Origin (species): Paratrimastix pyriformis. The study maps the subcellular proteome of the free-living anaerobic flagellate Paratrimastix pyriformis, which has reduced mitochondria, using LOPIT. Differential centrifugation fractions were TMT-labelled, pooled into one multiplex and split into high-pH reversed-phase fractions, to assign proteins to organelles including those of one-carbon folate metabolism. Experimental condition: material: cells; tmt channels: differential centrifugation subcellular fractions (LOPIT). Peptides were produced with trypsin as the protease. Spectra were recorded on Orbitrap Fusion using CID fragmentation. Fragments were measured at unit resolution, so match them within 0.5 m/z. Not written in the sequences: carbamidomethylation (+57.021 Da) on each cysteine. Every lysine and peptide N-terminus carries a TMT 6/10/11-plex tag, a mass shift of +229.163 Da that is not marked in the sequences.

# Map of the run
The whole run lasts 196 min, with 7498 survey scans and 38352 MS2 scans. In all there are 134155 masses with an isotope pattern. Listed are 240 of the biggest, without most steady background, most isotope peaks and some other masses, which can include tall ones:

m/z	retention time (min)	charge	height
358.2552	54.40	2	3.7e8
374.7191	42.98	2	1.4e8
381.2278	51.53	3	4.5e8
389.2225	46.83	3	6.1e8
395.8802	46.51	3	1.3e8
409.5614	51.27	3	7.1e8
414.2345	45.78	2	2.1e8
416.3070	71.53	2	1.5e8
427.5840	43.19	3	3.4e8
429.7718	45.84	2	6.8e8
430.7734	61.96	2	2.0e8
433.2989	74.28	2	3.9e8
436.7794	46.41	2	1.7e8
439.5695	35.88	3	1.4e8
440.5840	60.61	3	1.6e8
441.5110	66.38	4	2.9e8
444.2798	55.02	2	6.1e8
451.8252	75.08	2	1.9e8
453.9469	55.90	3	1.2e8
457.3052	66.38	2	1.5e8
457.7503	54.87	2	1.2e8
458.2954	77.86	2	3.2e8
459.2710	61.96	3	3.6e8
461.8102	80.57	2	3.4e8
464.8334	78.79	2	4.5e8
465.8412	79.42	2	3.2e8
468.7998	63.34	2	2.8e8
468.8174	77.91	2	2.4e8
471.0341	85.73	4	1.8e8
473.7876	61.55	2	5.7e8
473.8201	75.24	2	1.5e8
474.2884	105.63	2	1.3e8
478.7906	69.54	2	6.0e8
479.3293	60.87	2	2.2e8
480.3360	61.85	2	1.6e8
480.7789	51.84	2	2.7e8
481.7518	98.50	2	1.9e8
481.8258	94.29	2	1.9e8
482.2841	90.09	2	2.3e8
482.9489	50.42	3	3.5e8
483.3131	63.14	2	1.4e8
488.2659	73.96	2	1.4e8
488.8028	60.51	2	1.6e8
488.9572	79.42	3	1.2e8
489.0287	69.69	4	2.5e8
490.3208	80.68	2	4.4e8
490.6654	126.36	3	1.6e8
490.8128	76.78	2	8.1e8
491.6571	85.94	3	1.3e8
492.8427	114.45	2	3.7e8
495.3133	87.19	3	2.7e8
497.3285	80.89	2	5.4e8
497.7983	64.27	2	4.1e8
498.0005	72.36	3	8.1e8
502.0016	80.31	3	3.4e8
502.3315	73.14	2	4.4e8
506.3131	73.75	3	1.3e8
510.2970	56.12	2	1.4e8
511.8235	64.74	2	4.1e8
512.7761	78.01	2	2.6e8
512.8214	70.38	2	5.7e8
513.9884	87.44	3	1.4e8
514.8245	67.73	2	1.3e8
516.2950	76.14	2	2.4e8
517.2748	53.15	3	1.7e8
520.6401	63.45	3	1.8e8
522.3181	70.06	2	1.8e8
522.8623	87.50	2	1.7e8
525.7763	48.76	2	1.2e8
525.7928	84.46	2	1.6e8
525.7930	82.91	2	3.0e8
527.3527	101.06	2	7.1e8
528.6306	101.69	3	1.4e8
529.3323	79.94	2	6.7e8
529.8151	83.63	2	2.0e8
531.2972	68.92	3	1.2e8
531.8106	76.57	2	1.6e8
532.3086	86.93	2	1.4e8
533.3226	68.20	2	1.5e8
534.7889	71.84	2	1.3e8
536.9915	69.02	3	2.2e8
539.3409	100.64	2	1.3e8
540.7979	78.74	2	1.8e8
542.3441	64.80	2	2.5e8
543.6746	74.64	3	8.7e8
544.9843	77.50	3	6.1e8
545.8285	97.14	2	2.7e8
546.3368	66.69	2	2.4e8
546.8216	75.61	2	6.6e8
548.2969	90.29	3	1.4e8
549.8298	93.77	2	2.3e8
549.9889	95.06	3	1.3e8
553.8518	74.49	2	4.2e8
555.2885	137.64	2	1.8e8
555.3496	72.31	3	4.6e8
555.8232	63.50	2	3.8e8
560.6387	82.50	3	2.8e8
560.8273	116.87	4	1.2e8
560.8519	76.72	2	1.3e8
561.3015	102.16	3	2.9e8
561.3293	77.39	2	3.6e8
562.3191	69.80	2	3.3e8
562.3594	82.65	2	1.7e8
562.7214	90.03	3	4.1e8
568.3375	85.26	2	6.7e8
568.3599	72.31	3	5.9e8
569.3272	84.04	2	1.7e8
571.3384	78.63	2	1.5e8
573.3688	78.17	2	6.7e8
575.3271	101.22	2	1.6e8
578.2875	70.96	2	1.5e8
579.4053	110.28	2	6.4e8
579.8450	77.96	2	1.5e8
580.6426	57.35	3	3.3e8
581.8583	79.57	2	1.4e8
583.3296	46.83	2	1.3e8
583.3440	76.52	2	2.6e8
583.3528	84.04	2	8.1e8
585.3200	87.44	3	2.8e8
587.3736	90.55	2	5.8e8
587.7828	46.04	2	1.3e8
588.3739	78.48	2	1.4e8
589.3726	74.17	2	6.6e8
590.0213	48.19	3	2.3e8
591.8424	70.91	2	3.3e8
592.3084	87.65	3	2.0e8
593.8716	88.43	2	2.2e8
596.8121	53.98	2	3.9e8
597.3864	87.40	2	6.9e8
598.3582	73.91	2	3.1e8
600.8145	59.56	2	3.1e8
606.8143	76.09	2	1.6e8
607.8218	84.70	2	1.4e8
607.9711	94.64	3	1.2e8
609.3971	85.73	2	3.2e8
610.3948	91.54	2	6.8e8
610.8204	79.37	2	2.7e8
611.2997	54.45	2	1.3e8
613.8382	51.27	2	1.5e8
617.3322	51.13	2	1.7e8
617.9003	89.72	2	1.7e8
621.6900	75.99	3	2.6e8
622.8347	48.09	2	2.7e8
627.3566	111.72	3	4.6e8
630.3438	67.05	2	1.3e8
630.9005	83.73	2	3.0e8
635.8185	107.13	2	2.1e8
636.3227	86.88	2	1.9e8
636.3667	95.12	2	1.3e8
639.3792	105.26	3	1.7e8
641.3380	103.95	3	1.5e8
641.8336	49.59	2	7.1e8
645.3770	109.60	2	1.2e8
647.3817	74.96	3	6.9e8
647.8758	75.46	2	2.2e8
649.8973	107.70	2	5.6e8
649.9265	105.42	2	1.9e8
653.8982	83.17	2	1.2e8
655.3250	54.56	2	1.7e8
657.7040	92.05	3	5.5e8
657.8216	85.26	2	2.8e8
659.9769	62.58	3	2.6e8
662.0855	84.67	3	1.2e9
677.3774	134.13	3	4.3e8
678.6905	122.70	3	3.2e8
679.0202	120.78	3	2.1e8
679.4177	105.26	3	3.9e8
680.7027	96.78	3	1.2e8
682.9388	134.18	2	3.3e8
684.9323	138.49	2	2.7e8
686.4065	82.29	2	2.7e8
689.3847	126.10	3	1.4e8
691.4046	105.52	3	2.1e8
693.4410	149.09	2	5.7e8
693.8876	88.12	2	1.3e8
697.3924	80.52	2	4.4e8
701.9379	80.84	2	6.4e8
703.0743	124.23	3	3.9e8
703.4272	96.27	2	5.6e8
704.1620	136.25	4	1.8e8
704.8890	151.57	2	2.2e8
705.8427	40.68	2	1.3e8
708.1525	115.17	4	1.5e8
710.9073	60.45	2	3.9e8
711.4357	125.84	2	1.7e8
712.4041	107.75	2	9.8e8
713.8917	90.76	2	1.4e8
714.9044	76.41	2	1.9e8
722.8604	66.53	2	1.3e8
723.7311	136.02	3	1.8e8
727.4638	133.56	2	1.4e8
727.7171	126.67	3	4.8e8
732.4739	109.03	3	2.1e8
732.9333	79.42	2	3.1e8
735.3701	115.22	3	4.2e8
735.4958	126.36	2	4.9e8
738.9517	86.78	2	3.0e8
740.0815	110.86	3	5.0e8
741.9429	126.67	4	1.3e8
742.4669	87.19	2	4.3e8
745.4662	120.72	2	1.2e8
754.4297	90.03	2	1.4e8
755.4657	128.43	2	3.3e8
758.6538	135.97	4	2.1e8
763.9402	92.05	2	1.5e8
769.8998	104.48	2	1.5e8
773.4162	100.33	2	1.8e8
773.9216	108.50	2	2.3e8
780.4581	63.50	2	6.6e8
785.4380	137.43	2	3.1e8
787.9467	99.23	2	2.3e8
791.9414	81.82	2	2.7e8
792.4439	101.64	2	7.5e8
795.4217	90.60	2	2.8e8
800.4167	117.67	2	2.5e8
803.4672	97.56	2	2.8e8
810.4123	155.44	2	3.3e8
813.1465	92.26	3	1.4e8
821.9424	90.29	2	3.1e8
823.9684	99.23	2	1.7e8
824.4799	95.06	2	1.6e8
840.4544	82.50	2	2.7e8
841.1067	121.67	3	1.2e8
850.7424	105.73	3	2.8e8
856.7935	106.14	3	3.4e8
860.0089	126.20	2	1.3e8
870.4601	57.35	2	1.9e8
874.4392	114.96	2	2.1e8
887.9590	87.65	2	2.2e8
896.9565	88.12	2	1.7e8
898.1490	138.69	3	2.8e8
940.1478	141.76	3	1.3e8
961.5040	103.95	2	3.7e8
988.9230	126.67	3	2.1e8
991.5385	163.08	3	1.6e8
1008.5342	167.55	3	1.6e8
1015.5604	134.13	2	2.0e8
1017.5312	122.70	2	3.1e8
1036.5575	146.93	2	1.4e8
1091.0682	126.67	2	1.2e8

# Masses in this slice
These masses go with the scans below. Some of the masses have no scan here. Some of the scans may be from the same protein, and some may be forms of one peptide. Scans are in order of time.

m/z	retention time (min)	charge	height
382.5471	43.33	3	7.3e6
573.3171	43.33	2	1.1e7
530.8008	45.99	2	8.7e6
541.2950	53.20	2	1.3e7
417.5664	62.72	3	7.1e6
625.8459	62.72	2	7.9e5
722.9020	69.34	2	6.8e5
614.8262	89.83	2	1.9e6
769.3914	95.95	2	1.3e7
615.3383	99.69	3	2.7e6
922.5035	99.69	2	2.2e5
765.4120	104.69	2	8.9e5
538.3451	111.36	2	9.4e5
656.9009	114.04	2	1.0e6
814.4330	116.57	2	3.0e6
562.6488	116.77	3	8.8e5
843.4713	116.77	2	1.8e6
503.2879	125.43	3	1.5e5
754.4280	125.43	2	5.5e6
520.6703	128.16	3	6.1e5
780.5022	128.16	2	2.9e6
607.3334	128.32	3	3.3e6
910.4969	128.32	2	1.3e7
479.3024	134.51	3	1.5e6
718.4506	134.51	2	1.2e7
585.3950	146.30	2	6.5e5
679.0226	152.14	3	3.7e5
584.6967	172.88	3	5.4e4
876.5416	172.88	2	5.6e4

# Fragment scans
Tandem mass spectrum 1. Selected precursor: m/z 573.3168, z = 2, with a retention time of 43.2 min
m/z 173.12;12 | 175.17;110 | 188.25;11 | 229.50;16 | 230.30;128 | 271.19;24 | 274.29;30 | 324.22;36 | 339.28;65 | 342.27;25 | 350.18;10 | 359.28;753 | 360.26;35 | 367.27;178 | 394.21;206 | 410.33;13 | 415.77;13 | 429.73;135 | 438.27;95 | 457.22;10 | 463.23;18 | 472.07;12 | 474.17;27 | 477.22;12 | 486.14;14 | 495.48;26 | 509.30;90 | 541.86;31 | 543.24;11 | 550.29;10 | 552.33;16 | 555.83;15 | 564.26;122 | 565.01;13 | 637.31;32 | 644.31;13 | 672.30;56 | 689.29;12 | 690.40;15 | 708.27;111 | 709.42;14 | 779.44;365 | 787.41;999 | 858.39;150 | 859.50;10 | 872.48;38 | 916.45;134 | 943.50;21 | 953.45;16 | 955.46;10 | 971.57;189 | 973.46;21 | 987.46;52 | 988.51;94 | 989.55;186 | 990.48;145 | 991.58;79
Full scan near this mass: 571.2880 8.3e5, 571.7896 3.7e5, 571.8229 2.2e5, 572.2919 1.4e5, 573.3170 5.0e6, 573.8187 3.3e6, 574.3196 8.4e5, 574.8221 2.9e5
Assigned peaks: 175.17 y1 | 359.28 y3 | 474.17 y4 | 637.31 y5 | 708.27 y6 | 779.44 y7 | 367.27 b1 | 438.27 b2 | 509.30 b3 | 672.30 b4 | 787.41 b5 | 394.21 b5(2+) | 858.39 b6 | 429.73 b6(2+) | 971.57 b7 | 271.19 y2-NH3 | 342.27 y3-NH3 | 339.28 a1 | 943.50 a7 | 564.26 p-H2O(2+) | 360.26 y3 iso1 | 709.42 y6 iso1 | 859.50 b6 iso1
Sequence: HAAYDALR (near certain)
Protein: Oligoendopeptidase f (PAPYR_5209, A0ABQ8UMJ6)

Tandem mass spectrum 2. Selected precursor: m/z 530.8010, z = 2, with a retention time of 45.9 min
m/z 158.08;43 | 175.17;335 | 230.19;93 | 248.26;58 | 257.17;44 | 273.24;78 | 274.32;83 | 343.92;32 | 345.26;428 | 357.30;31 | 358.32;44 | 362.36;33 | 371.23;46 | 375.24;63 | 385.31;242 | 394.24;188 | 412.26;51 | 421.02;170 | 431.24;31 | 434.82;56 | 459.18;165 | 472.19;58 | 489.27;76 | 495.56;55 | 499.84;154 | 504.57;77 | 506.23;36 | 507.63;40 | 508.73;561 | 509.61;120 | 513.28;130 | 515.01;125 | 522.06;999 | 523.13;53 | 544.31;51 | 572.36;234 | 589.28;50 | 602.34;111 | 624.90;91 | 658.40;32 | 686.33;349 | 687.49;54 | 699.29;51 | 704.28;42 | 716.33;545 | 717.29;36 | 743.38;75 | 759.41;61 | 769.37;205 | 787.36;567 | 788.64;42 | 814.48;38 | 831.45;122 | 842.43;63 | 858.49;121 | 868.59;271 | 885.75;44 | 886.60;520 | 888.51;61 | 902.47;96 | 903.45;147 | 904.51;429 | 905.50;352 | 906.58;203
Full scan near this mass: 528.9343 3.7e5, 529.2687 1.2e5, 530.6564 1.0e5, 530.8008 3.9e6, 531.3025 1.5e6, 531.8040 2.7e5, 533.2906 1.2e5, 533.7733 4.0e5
Assigned peaks: 175.17 y1 | 274.32 y2 | 375.24 y3 | 489.27 y4 | 602.34 y5 | 716.33 y6 | 345.26 b1 | 459.18 b2 | 572.36 b3 | 686.33 b4 | 787.36 b5 | 886.60 b6 | 158.08 y1-NH3 | 257.17 y2-NH3 | 357.30 y3-H2O | 472.19 y4-NH3 | 699.29 y6-NH3 | 769.37 b5-H2O | 868.59 b6-H2O | 431.24 a2 | 544.31 a3 | 658.40 a4 | 759.41 a5 | 858.49 a6 | 522.06 p-H2O(2+) | 687.49 b4 iso1 | 717.29 y6 iso1
Sequence: DNLNTVR (near certain)
Protein: Oligoendopeptidase f (PAPYR_5209, A0ABQ8UMJ6)

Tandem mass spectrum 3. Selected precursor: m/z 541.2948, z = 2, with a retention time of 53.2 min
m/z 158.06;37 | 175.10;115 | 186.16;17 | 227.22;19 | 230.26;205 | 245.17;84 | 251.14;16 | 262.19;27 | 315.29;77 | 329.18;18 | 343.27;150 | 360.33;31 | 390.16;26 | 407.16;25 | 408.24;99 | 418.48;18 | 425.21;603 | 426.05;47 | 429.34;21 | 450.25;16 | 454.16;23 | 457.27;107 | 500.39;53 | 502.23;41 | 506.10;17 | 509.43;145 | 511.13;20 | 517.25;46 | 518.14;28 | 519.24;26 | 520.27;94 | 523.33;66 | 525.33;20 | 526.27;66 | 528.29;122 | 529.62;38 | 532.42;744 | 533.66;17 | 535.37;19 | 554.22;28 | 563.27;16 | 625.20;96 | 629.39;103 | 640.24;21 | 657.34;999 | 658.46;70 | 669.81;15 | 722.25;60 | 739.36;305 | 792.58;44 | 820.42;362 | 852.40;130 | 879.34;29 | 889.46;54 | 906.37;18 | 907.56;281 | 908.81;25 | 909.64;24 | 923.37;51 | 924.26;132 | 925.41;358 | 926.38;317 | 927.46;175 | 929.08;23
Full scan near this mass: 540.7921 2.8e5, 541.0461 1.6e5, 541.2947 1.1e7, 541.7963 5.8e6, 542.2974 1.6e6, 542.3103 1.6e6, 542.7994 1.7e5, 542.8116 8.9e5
Assigned peaks: 175.10 y1 | 262.19 y2 | 425.21 y3 | 554.22 y4 | 625.20 y5 | 739.36 y6 | 343.27 b1 | 457.27 b2 | 528.29 b3 | 657.34 b4 | 820.42 b5 | 907.56 b6 | 158.06 y1-NH3 | 245.17 y2-NH3 | 407.16 y3-H2O | 408.24 y3-NH3 | 722.25 y6-NH3 | 640.24 b4-NH3 | 889.46 b6-H2O | 315.29 a1 | 429.34 a2 | 500.39 a3 | 629.39 a4 | 532.42 p-H2O(2+) | 426.05 y3 iso1 | 658.46 b4 iso1
Sequence: LNAEYSR (near certain)
Protein: Oligoendopeptidase f (PAPYR_5209, A0ABQ8UMJ6)

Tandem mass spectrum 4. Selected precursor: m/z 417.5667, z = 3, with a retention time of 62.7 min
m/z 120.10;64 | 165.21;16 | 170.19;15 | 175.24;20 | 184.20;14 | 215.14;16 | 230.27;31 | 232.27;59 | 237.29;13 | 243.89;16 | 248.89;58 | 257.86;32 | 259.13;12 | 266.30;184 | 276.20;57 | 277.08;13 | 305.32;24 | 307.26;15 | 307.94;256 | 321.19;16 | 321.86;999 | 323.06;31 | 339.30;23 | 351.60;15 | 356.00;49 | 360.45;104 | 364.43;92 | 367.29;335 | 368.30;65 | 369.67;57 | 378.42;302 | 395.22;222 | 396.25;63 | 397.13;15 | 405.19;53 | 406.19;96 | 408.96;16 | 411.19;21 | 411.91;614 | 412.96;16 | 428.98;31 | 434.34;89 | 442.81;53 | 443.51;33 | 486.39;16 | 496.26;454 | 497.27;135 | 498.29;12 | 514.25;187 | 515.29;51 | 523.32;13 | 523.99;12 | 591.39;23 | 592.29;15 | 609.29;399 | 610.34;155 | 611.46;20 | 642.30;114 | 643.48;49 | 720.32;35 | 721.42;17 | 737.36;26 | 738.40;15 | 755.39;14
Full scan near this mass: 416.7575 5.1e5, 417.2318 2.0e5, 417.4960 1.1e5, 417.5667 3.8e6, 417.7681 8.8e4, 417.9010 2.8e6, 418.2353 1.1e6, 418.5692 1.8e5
Assigned peaks: 175.24 y1 | 232.27 y2 | 395.22 y3 | 496.26 y4 | 609.29 y5 | 305.32 y5(2+) | 737.36 y6 | 442.81 y7(2+) | 367.29 b1 | 514.25 b2 | 642.30 b3 | 321.86 b3(2+) | 378.42 b4(2+) | 428.98 b5(2+) | 360.45 y6-H2O(2+) | 339.30 a1 | 411.91 p-H2O(3+) | 120.10 imm(F) | 368.30 b1 iso1 | 396.25 y3 iso1 | 497.27 y4 iso1 | 515.29 b2 iso1 | 610.34 y5 iso1 | 643.48 b3 iso1
Sequence: HFQLTYGR (near certain)
Protein: Oligoendopeptidase f (PAPYR_5209, A0ABQ8UMJ6)

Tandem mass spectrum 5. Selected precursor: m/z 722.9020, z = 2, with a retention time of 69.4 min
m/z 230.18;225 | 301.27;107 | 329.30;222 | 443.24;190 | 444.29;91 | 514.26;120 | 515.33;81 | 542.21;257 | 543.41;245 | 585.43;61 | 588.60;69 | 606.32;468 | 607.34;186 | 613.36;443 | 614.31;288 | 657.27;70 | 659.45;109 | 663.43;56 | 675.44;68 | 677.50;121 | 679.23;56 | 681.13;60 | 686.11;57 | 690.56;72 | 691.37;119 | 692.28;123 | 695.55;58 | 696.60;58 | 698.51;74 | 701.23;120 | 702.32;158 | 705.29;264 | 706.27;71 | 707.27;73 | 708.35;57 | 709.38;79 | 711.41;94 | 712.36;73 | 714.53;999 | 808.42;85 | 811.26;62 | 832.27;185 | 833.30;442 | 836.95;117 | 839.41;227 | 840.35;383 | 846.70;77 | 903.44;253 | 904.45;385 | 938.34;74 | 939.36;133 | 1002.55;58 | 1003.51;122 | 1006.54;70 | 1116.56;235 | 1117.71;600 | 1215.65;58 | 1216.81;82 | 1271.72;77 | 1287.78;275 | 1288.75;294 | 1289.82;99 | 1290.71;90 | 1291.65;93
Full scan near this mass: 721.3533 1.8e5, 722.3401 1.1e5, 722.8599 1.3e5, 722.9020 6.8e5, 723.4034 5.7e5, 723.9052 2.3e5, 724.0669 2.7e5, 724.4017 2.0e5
Assigned peaks: 606.32 y6 | 832.27 y8 | 903.44 y9 | 1002.55 y10 | 1116.56 y11 | 329.30 b1 | 443.24 b2 | 542.21 b3 | 613.36 b4 | 839.41 b6 | 301.27 a1 | 514.26 a3 | 585.43 a4 | 607.34 y6 iso1
Sequence: VNVAPEVGTSSR (near certain)
Protein: Cadherin-like beta sandwich domain-containing protein (PAPYR_7962, A0ABQ8UBT5)

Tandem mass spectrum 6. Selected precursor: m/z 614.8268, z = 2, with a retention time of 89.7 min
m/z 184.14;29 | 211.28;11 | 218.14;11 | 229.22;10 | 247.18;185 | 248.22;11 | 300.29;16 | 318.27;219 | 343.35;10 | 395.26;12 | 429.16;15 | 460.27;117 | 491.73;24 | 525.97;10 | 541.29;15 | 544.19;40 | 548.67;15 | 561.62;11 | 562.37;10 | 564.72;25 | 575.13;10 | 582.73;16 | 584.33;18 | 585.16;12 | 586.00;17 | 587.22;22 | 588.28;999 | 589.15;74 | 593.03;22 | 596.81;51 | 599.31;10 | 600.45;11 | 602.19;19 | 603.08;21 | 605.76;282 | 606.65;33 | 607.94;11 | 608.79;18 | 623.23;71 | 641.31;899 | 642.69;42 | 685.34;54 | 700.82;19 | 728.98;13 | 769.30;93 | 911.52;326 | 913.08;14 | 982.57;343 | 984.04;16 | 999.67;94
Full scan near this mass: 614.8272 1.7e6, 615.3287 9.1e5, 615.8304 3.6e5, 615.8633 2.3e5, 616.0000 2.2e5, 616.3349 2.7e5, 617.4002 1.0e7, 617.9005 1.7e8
Assigned peaks: none
Sequence: unknown

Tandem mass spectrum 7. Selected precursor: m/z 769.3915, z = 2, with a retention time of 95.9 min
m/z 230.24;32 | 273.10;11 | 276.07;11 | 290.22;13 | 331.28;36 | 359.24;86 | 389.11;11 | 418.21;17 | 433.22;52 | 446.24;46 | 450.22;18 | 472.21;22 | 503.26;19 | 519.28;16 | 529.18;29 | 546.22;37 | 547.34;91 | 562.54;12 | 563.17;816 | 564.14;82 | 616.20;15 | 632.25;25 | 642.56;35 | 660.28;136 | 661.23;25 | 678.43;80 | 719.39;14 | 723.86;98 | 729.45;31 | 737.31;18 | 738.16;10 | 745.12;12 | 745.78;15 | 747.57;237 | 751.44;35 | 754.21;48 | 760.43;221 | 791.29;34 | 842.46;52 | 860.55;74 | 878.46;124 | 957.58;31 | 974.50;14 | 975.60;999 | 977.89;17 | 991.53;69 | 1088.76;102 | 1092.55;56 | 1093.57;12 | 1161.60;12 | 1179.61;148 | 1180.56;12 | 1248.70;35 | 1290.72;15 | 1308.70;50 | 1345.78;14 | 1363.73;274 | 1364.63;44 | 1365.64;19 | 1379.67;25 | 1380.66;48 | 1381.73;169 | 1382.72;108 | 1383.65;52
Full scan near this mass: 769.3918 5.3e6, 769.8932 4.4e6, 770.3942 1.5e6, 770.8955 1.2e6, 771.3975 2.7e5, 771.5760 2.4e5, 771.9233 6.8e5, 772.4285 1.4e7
Assigned peaks: 290.22 y2 | 450.22 y3 | 563.17 y4 | 678.43 y5 | 791.29 y6 | 878.46 y7 | 991.53 y8 | 1092.55 y9 | 1179.61 y10 | 359.24 b1 | 446.24 b2 | 547.34 b3 | 747.57 b5 | 860.55 b6 | 975.60 b7 | 1088.76 b8 | 1248.70 b9 | 1363.73 b10 | 433.22 y3-NH3 | 546.22 y4-NH3 | 642.56 b4-H2O | 729.45 b5-H2O | 842.46 b6-H2O | 957.58 b7-H2O | 331.28 a1 | 660.28 y5-H2O or b4 | 760.43 p-H2O(2+) | 564.14 y4 iso1 | 1093.57 y9 iso1 | 1180.56 y10 iso1 | 1364.63 b10 iso1
Sequence: ESTLSLDLCDR (near certain)
Protein: Oligoendopeptidase f (PAPYR_5209, A0ABQ8UMJ6)

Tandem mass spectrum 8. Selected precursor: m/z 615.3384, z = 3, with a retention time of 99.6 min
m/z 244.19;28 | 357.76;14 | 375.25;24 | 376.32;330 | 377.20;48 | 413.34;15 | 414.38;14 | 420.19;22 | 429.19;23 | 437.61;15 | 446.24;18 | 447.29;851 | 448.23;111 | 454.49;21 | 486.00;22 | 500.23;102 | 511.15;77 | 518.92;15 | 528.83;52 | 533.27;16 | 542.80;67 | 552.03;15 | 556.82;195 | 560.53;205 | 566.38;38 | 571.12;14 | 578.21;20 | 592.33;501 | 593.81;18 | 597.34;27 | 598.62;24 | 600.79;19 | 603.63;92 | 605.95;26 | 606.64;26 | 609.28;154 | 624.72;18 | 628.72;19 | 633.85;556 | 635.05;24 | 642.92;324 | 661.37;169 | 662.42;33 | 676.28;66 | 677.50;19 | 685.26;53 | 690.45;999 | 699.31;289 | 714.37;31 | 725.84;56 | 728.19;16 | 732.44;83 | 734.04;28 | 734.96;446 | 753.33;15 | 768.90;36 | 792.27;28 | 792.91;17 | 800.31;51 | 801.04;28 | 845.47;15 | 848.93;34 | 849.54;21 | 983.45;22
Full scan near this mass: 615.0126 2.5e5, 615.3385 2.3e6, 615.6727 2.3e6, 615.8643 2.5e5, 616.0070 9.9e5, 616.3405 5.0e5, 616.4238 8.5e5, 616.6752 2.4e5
Assigned peaks: 376.32 y1 | 447.29 y2 | 560.53 y3 | 661.37 y4 | 732.44 y5 | 420.19 b5(2+) | 500.23 b6(2+) | 556.82 b7(2+) | 592.33 b8(2+) | 642.92 b9(2+) | 699.31 b10(2+) | 734.96 b11(2+) | 714.37 y5-H2O | 633.85 b9-H2O(2+) | 690.45 b10-H2O(2+) | 609.28 p-H2O(3+) | 377.20 y1 iso1 | 448.23 y2 iso1 | 662.42 y4 iso1
Sequence: DHLEDCLATLAK (near certain)
Protein: Uncharacterized protein (PAPYR_7464, A0ABQ8UD36)

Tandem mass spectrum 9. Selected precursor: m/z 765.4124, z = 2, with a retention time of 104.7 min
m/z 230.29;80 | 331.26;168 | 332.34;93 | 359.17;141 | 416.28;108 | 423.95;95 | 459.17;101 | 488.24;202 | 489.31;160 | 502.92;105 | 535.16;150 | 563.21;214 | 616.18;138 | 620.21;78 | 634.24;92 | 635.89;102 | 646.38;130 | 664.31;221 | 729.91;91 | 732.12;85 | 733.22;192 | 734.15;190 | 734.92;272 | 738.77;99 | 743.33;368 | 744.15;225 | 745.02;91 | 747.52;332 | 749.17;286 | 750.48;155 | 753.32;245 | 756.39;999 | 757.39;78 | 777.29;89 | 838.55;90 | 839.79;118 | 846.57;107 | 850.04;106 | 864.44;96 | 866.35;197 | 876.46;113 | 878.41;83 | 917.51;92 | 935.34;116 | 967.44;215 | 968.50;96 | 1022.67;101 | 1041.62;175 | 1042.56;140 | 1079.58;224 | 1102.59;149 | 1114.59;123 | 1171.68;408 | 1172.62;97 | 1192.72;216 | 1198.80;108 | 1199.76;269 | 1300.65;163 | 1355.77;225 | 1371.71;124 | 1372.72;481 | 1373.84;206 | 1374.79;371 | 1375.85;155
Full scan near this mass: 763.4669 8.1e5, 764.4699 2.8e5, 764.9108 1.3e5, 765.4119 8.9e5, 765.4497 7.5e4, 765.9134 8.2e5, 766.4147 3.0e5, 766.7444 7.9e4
Assigned peaks: 753.32 y7 | 866.35 y8 | 967.44 y9 | 1114.59 y10 | 1171.68 y11 | 359.17 b1 | 416.28 b2 | 563.21 b3 | 664.31 b4 | 777.29 b5 | 864.44 b6 | 935.34 b7 | 1022.67 b8 | 1079.58 b9 | 1192.72 b10 | 1355.77 b11 | 646.38 b4-H2O | 846.57 b6-H2O | 917.51 b7-H2O | 331.26 a1 | 535.16 a3 | 756.39 p-H2O(2+) | 968.50 y9 iso1 | 1172.62 y11 iso1
Sequence: EGFTLSASGLYR (near certain)
Protein: Dynein heavy chain 6 (PAPYR_5075, A0ABQ8UIG7)

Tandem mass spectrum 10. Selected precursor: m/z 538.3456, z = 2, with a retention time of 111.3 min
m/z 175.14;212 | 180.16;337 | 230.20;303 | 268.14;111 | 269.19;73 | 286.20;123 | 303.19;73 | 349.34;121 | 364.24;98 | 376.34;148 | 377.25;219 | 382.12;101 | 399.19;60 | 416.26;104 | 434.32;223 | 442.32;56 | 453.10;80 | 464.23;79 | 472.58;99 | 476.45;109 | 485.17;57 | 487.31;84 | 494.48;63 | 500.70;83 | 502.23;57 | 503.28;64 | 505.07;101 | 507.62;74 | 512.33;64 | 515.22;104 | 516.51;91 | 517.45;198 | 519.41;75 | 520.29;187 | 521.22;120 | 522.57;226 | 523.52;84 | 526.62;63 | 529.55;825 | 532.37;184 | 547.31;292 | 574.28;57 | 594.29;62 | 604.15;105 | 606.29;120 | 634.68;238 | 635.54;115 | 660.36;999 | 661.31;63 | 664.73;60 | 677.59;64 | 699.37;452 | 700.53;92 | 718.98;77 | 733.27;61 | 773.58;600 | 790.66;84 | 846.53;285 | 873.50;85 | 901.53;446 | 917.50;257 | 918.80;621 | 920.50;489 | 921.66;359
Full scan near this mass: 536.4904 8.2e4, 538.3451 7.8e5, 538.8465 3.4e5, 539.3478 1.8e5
Assigned peaks: 175.14 y1 | 303.19 y2 | 699.37 y6 | 377.25 b1 | 434.32 b2 | 547.31 b3 | 660.36 b4 | 773.58 b5 | 901.53 b6 | 286.20 y2-NH3 | 399.19 y3-NH3 | 512.33 y4-NH3 | 349.34 a1 | 519.41 a3 | 416.26 y3 or b2-H2O | 661.31 b4 iso1 | 700.53 y6 iso1
Sequence: FGLLLQR (near certain)
Protein: Dynein heavy chain 6 (PAPYR_5075, A0ABQ8UIG7)

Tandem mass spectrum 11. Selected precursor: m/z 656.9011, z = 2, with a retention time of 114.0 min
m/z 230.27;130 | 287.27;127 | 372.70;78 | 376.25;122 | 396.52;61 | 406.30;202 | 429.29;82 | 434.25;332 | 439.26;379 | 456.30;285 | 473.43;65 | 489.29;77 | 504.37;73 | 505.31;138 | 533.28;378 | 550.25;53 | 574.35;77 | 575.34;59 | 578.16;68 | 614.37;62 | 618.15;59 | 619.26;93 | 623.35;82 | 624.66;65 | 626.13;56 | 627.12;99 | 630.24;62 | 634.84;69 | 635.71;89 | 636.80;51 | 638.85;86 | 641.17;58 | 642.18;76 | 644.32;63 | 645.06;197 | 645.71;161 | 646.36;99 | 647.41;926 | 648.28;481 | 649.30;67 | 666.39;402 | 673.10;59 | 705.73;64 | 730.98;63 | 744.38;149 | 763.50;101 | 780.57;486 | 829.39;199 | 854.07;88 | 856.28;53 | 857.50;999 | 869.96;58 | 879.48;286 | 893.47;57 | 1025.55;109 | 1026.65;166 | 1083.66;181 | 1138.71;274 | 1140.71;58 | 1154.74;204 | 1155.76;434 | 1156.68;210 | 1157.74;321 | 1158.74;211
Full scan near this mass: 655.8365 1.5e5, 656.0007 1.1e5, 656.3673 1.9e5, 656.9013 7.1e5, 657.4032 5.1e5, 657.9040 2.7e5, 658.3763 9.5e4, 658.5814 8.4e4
Assigned peaks: 456.30 y4 | 666.39 y6 | 780.57 y7 | 879.48 y8 | 1026.65 y9 | 287.27 b1 | 434.25 b2 | 533.28 b3 | 647.41 b4 | 744.38 b5 | 857.50 b6 | 1025.55 b8 | 1138.71 b9 | 439.26 y4-NH3 | 763.50 y7-NH3 | 630.24 b4-NH3 | 406.30 a2 | 505.31 a3
Sequence: GFVNPLPALR (near certain)
Protein: Dynein heavy chain 6 (PAPYR_5075, A0ABQ8UIG7)

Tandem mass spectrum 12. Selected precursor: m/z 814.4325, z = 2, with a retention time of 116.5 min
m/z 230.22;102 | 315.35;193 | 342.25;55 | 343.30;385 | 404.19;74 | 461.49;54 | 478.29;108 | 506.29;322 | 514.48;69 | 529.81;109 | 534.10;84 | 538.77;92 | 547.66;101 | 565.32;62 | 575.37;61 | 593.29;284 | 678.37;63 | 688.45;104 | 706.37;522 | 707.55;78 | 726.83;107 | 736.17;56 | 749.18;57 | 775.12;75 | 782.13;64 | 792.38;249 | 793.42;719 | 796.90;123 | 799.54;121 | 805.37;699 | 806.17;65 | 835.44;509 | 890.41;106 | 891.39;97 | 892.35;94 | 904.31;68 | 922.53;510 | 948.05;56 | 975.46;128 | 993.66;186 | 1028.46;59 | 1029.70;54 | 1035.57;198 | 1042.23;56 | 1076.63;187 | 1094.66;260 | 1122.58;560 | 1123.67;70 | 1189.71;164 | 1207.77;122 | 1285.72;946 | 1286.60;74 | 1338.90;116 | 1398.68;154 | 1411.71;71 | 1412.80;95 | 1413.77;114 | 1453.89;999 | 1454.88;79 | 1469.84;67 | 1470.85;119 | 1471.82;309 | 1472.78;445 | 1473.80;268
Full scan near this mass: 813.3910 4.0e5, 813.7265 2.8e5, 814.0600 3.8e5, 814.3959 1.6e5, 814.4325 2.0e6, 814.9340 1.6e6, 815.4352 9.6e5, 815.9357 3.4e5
Assigned peaks: 534.10 y4 | 793.42 y7 | 1035.57 y9 | 1122.58 y10 | 1285.72 y11 | 343.30 b1 | 506.29 b2 | 593.29 b3 | 835.44 b5 | 993.66 b7 | 1094.66 b8 | 1207.77 b9 | 1338.90 b10 | 1453.89 b11 | 404.19 y3-NH3 | 575.37 b3-H2O | 688.45 b4-H2O | 975.46 b7-H2O | 1076.63 b8-H2O | 1189.71 b9-H2O | 315.35 a1 | 478.29 a2 | 565.32 a3 | 678.37 a4 | 706.37 y6 or b4 | 922.53 y8 or b6 | 805.37 p-H2O(2+) | 1123.67 y10 iso1 | 1286.60 y11 iso1 | 1454.88 b11 iso1
Sequence: LYSLESATLMDR (near certain)
Protein: Ran-binding protein 17 (PAPYR_3866, A0ABQ8UNV5)

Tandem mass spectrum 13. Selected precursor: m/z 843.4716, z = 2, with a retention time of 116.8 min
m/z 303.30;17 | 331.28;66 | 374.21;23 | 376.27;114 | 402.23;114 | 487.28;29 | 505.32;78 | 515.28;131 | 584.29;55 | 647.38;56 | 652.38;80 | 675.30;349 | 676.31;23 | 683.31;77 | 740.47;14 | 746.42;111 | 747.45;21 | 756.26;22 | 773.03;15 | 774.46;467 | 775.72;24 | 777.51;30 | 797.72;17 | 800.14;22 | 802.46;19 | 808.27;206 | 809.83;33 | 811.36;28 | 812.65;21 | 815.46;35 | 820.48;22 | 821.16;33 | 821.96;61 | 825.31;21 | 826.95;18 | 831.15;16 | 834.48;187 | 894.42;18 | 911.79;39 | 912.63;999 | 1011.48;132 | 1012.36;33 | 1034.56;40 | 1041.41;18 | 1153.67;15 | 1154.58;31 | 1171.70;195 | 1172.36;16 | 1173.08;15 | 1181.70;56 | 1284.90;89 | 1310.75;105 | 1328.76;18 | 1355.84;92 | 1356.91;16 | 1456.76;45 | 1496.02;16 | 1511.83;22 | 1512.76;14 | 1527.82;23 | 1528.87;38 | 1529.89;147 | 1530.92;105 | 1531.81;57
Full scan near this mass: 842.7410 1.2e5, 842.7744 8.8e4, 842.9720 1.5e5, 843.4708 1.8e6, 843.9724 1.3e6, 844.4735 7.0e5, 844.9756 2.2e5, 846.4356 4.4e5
Assigned peaks: 376.27 y1 | 505.32 y2 | 652.38 y3 | 815.46 y4 | 912.63 y5 | 1011.48 y6 | 1171.70 y7 | 1284.90 y8 | 1355.84 y9 | 331.28 b1 | 402.23 b2 | 515.28 b3 | 675.30 b4 | 774.46 b5 | 1034.56 b7 | 1181.70 b8 | 1310.75 b9 | 1154.58 y7-NH3 | 374.21 a2 | 647.38 a4 | 746.42 a5 | 834.48 p-H2O(2+) | 676.31 b4 iso1 | 1012.36 y6 iso1 | 1356.91 y9 iso1
Sequence: TALCVPYFEK (near certain)
Protein: Oligoendopeptidase f (PAPYR_5209, A0ABQ8UMJ6)

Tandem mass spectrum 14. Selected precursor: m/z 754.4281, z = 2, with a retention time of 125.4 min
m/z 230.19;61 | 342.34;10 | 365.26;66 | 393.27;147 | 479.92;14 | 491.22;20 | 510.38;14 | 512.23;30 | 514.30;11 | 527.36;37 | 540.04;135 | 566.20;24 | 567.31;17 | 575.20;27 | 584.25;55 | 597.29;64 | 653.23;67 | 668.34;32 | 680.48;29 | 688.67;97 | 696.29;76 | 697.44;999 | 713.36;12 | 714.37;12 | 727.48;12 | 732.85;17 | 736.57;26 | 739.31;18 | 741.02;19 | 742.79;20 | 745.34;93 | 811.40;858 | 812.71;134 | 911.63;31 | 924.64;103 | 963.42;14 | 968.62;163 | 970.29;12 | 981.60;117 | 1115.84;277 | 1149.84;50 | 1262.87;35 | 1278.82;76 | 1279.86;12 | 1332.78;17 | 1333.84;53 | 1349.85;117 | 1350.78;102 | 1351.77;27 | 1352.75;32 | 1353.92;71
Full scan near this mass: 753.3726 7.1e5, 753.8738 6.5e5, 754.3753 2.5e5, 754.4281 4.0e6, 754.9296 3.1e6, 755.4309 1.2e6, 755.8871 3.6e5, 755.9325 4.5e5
Assigned peaks: 527.36 y5 | 584.25 y6 | 697.44 y7 | 812.71 y8 | 911.63 y9 | 968.62 y10 | 1115.84 y11 | 393.27 b1 | 597.29 b3 | 696.29 b4 | 811.40 b5 | 924.64 b6 | 981.60 b7 | 1149.84 b9 | 1262.87 b10 | 1333.84 b11 | 680.48 y7-NH3 | 365.26 a1 | 512.23 a2 | 668.34 a4 | 745.34 p-H2O(2+)
Sequence: YFGVDLGPALAR (near certain)
Protein: GDP-Man:Man(3)GlcNAc(2)-PP-Dol alpha-1,2-mannosyltransferase (PAPYR_5396, A0ABQ8UI24)

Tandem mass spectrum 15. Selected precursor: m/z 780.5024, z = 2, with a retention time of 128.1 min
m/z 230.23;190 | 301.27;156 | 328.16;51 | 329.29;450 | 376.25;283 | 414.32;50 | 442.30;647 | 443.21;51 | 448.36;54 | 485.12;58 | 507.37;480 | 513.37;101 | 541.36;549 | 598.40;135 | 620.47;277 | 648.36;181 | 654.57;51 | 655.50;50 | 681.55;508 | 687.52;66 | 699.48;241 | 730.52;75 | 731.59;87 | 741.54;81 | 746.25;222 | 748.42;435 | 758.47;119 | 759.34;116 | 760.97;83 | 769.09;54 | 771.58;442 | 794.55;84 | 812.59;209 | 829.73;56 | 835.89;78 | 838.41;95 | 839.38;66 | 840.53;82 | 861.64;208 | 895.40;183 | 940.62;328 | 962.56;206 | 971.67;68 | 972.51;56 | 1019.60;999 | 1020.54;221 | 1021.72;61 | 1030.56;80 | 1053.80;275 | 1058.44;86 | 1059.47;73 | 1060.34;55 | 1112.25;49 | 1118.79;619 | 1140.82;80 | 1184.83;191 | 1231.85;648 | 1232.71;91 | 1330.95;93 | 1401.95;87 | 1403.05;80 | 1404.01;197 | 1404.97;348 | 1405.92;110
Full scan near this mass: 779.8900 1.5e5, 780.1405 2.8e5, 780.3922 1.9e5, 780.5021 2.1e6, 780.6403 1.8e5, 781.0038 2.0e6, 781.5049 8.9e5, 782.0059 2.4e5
Assigned peaks: 376.25 y1 | 507.37 y2 | 620.47 y3 | 748.42 y4 | 861.64 y5 | 962.56 y6 | 1019.60 y7 | 1118.79 y8 | 1231.85 y9 | 329.29 b1 | 442.30 b2 | 541.36 b3 | 598.40 b4 | 699.48 b5 | 812.59 b6 | 940.62 b7 | 1053.80 b8 | 1184.83 b9 | 730.52 y4-H2O | 731.59 y4-NH3 | 681.55 b5-H2O | 794.55 b6-H2O | 301.27 a1 | 414.32 a2 | 513.37 a3 | 771.58 p-H2O(2+) | 443.21 b2 iso1 | 1020.54 y7 iso1 | 1232.71 y9 iso1
Sequence: VLVGTLQIMK (near certain)
Protein: Ran-binding protein 17 (PAPYR_3866, A0ABQ8UNV5)

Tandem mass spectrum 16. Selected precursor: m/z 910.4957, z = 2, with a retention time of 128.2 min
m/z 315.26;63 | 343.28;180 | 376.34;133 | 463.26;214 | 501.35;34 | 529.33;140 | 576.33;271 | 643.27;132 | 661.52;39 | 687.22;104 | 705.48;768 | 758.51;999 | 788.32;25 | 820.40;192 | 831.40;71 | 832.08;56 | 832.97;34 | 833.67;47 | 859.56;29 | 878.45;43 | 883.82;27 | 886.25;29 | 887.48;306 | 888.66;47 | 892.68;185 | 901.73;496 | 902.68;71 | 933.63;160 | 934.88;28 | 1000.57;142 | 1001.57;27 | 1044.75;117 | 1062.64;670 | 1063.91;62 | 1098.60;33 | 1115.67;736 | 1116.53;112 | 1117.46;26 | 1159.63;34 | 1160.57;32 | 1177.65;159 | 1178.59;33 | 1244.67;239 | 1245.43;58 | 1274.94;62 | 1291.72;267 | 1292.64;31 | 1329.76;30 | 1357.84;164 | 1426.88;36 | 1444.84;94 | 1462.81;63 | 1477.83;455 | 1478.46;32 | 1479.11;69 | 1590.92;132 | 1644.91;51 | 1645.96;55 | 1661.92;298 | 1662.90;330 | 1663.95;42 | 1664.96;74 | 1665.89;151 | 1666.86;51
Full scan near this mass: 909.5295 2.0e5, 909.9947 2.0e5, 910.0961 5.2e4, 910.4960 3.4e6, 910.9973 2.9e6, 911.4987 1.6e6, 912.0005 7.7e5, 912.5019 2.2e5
Assigned peaks: 376.34 y1 | 463.26 y2 | 576.33 y3 | 705.48 y4 | 820.40 y5 | 933.63 y6 | 1062.64 y7 | 1177.65 y8 | 1291.72 y9 | 1477.83 y10 | 343.28 b1 | 529.33 b2 | 643.27 b3 | 758.51 b4 | 887.48 b5 | 1000.57 b6 | 1115.67 b7 | 1244.67 b8 | 1357.84 b9 | 1444.84 b10 | 1159.63 y8-H2O | 1098.60 b7-NH3 | 1426.88 b10-H2O | 315.26 a1 | 501.35 a2 | 859.56 a5 | 1329.76 a9 | 901.73 p-H2O(2+) | 888.66 b5 iso1 | 1001.57 b6 iso1 | 1116.53 b7 iso1 | 1178.59 y8 iso1 | 1292.64 y9 iso1
Sequence: LWNDELDELSK (near certain)
Protein: Uncharacterized protein (PAPYR_7464, A0ABQ8UD36)

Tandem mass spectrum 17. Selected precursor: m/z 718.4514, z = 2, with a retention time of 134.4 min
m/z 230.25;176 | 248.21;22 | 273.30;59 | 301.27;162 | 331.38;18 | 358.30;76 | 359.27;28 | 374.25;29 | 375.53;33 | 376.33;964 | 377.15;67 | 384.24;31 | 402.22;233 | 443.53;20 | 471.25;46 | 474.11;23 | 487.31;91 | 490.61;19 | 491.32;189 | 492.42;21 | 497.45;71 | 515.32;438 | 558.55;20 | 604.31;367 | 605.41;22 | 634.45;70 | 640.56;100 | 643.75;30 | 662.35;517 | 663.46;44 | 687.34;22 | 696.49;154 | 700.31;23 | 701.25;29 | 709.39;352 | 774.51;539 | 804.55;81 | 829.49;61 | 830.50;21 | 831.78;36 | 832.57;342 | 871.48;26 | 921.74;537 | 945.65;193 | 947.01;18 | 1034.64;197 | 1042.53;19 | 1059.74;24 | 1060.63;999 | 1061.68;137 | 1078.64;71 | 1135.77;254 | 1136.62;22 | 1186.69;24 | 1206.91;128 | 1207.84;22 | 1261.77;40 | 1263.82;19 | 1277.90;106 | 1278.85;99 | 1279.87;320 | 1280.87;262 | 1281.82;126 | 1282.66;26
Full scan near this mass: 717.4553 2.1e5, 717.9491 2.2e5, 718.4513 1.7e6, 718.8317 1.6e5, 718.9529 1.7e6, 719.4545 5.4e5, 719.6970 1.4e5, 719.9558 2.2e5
Assigned peaks: 376.33 y1 | 491.32 y2 | 604.31 y3 | 774.51 y5 | 921.74 y6 | 1034.64 y7 | 1135.77 y8 | 301.27 b1 | 402.22 b2 | 515.32 b3 | 662.35 b4 | 832.57 b6 | 945.65 b7 | 1060.63 b8 | 358.30 y1-H2O | 384.24 b2-H2O | 497.45 b3-H2O | 273.30 a1 | 374.25 a2 | 487.31 a3 | 634.45 a4 | 804.55 a6 | 709.39 p-H2O(2+) | 377.15 y1 iso1 | 492.42 y2 iso1 | 605.41 y3 iso1 | 663.46 b4 iso1 | 1061.68 b8 iso1 | 1136.62 y8 iso1
Sequence: ATLFGILDK (near certain)
Protein: Oligoendopeptidase f (PAPYR_5209, A0ABQ8UMJ6)

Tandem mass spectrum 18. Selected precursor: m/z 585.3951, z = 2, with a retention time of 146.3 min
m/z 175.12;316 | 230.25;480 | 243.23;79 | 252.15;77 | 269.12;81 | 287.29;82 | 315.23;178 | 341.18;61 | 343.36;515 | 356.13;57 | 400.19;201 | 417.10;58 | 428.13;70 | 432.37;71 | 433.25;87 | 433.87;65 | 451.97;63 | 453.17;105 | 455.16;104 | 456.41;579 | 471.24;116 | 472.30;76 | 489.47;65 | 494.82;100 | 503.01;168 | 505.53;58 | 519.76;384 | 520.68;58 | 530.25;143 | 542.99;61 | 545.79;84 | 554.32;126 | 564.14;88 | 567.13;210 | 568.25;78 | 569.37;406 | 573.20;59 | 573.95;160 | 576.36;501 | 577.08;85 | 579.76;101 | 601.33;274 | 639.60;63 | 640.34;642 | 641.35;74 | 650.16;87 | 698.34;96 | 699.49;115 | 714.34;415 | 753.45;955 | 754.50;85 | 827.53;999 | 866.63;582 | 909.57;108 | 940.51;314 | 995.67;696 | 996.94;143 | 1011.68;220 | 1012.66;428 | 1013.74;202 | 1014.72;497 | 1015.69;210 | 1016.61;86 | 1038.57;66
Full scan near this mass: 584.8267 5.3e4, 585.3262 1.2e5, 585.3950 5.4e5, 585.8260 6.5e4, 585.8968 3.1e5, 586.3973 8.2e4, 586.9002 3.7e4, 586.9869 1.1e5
Assigned peaks: 175.12 y1 | 417.10 y3 | 530.25 y4 | 601.33 y5 | 714.34 y6 | 827.53 y7 | 343.36 b1 | 456.41 b2 | 569.37 b3 | 640.34 b4 | 753.45 b5 | 866.63 b6 | 995.67 b7 | 400.19 y3-NH3 | 315.23 a1 | 576.36 p-H2O(2+) | 641.35 b4 iso1 | 754.50 b5 iso1
Sequence: LLLAILER (near certain)
Protein: Dynein heavy chain 6 (PAPYR_5075, A0ABQ8UIG7)

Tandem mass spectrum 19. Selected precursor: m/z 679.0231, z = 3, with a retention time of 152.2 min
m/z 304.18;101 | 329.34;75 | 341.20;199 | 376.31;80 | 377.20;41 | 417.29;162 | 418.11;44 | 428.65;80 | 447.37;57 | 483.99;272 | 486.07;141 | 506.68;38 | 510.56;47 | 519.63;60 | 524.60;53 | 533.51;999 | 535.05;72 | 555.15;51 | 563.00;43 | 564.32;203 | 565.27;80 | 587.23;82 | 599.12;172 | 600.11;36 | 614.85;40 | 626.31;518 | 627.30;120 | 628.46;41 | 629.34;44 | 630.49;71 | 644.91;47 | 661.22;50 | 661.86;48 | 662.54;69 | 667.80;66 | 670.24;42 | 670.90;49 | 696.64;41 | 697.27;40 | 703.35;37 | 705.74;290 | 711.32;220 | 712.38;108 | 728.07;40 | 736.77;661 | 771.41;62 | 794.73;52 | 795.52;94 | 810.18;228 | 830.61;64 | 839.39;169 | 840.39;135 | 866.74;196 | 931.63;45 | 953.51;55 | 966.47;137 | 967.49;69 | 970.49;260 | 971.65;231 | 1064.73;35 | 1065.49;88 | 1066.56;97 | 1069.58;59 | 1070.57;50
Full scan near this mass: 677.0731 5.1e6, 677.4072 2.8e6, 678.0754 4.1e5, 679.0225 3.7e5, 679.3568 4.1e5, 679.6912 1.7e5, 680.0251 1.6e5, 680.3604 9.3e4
Assigned peaks: 304.18 y2 | 417.29 y3 | 564.32 y4 | 711.32 y5 | 839.39 y6 | 970.49 y7 | 486.07 y7(2+) | 1069.58 y8 | 705.74 y11(2+) | 329.34 b1 | 626.31 b4 | 966.47 b7 | 483.99 b7(2+) | 1065.49 b8 | 533.51 b8(2+) | 736.77 b11(2+) | 810.18 b12(2+) | 866.74 b13(2+) | 599.12 b9(2+) or y9(2+) | 418.11 y3 iso1 | 565.27 y4 iso1 | 627.30 b4 iso1 | 712.38 y5 iso1 | 967.49 b7 iso1 | 1070.57 y8 iso1
Sequence: VPEAPDQVMQFFIER (near certain)
Protein: Dynein heavy chain 6 (PAPYR_5075, A0ABQ8UIG7)

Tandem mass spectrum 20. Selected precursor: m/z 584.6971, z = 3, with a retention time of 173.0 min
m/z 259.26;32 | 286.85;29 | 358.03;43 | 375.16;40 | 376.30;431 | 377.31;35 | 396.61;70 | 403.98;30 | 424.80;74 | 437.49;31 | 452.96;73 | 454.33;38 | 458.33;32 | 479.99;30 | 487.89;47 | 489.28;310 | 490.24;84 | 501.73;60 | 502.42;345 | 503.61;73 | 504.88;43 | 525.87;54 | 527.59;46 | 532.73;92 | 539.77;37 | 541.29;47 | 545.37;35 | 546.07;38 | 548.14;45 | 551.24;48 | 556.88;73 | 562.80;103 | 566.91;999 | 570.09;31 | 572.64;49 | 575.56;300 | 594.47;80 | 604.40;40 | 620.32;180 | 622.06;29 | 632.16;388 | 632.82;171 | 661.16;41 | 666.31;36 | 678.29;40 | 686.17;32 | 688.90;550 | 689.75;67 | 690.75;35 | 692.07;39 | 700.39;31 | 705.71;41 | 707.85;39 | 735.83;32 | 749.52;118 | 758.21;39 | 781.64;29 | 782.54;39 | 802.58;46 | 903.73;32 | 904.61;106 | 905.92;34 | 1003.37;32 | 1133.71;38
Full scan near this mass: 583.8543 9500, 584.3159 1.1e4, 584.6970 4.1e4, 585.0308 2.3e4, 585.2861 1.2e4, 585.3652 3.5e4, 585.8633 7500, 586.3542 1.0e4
Assigned peaks: 376.30 y1 | 489.28 y2 | 620.32 y3 | 749.52 y4 | 424.80 y5(2+) | 678.29 b4 | 904.61 b6 | 502.42 b7(2+) | 566.91 b8(2+) | 632.16 b9(2+) | 688.90 b10(2+) | 458.33 b2-H2O | 377.31 y1 iso1 | 490.24 y2 iso1
Sequence: VFTTLLVEMIK (near certain)
Protein: Dynein heavy chain 6 (PAPYR_5075, A0ABQ8UIG7)

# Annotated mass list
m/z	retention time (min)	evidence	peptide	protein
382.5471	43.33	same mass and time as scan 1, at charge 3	HAAYDALR	Oligoendopeptidase f (A0ABQ8UMJ6)
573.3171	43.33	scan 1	HAAYDALR	Oligoendopeptidase f (A0ABQ8UMJ6)
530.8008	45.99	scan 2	DNLNTVR	Oligoendopeptidase f (A0ABQ8UMJ6)
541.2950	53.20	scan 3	LNAEYSR	Oligoendopeptidase f (A0ABQ8UMJ6)
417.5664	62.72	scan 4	HFQLTYGR	Oligoendopeptidase f (A0ABQ8UMJ6)
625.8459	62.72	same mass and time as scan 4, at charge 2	HFQLTYGR	Oligoendopeptidase f (A0ABQ8UMJ6)
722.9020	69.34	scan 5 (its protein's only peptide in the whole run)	VNVAPEVGTSSR	Cadherin-like beta sandwich domain-containing protein (A0ABQ8UBT5) (rests on one peptide)
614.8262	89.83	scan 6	not assigned	-
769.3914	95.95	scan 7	ESTLSLDLCDR	Oligoendopeptidase f (A0ABQ8UMJ6)
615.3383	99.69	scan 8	DHLEDCLATLAK	Uncharacterized protein (A0ABQ8UD36)
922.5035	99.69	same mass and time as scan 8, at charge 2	DHLEDCLATLAK	Uncharacterized protein (A0ABQ8UD36)
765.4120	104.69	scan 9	EGFTLSASGLYR	Dynein heavy chain 6 (A0ABQ8UIG7)
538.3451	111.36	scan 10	FGLLLQR	Dynein heavy chain 6 (A0ABQ8UIG7)
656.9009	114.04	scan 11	GFVNPLPALR	Dynein heavy chain 6 (A0ABQ8UIG7)
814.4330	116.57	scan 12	LYSLESATLMDR	Ran-binding protein 17 (A0ABQ8UNV5)
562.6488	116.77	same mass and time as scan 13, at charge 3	TALCVPYFEK	Oligoendopeptidase f (A0ABQ8UMJ6)
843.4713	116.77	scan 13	TALCVPYFEK	Oligoendopeptidase f (A0ABQ8UMJ6)
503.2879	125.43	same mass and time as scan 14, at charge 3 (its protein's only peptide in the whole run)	YFGVDLGPALAR	GDP-Man:Man(3)GlcNAc(2)-PP-Dol alpha-1,2-mannosyltransferase (A0ABQ8UI24) (rests on one peptide)
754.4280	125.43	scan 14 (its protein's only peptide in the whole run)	YFGVDLGPALAR	GDP-Man:Man(3)GlcNAc(2)-PP-Dol alpha-1,2-mannosyltransferase (A0ABQ8UI24) (rests on one peptide)
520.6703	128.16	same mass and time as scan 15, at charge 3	VLVGTLQIMK	Ran-binding protein 17 (A0ABQ8UNV5)
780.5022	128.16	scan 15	VLVGTLQIMK	Ran-binding protein 17 (A0ABQ8UNV5)
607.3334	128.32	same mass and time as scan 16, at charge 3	LWNDELDELSK	Uncharacterized protein (A0ABQ8UD36)
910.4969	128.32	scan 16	LWNDELDELSK	Uncharacterized protein (A0ABQ8UD36)
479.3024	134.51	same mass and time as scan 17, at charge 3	ATLFGILDK	Oligoendopeptidase f (A0ABQ8UMJ6)
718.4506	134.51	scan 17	ATLFGILDK	Oligoendopeptidase f (A0ABQ8UMJ6)
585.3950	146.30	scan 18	LLLAILER	Dynein heavy chain 6 (A0ABQ8UIG7)
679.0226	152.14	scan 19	VPEAPDQVMQFFIER	Dynein heavy chain 6 (A0ABQ8UIG7)
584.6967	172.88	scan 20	VFTTLLVEMIK	Dynein heavy chain 6 (A0ABQ8UIG7)
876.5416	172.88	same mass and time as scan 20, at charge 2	VFTTLLVEMIK	Dynein heavy chain 6 (A0ABQ8UIG7)

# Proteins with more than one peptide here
- Scans 1, 2, 3, 4, 7, 13 and 17: 7 peptides of Oligoendopeptidase f (PAPYR_5209, A0ABQ8UMJ6). These scans cover residues 11-17, 58-64, 154-161, 204-212, 280-290, 511-520 and 586-593 of its 716 residues.
- Scans 8 and 16: 2 peptides of Uncharacterized protein (PAPYR_7464, A0ABQ8UD36). These scans cover residues 103-113 and 232-243 of its 254 residues.
- Scans 9, 10, 11, 18, 19 and 20: 6 peptides of Dynein heavy chain 6 (PAPYR_5075, A0ABQ8UIG7). These scans cover residues 865-871, 2135-2144, 2516-2526, 2727-2741, 4045-4052 and 4061-4072 of its 4464 residues.
- Scans 12 and 15: 2 peptides of Ran-binding protein 17 (PAPYR_3866, A0ABQ8UNV5). These scans cover residues 269-280 and 331-340 of its 521 residues.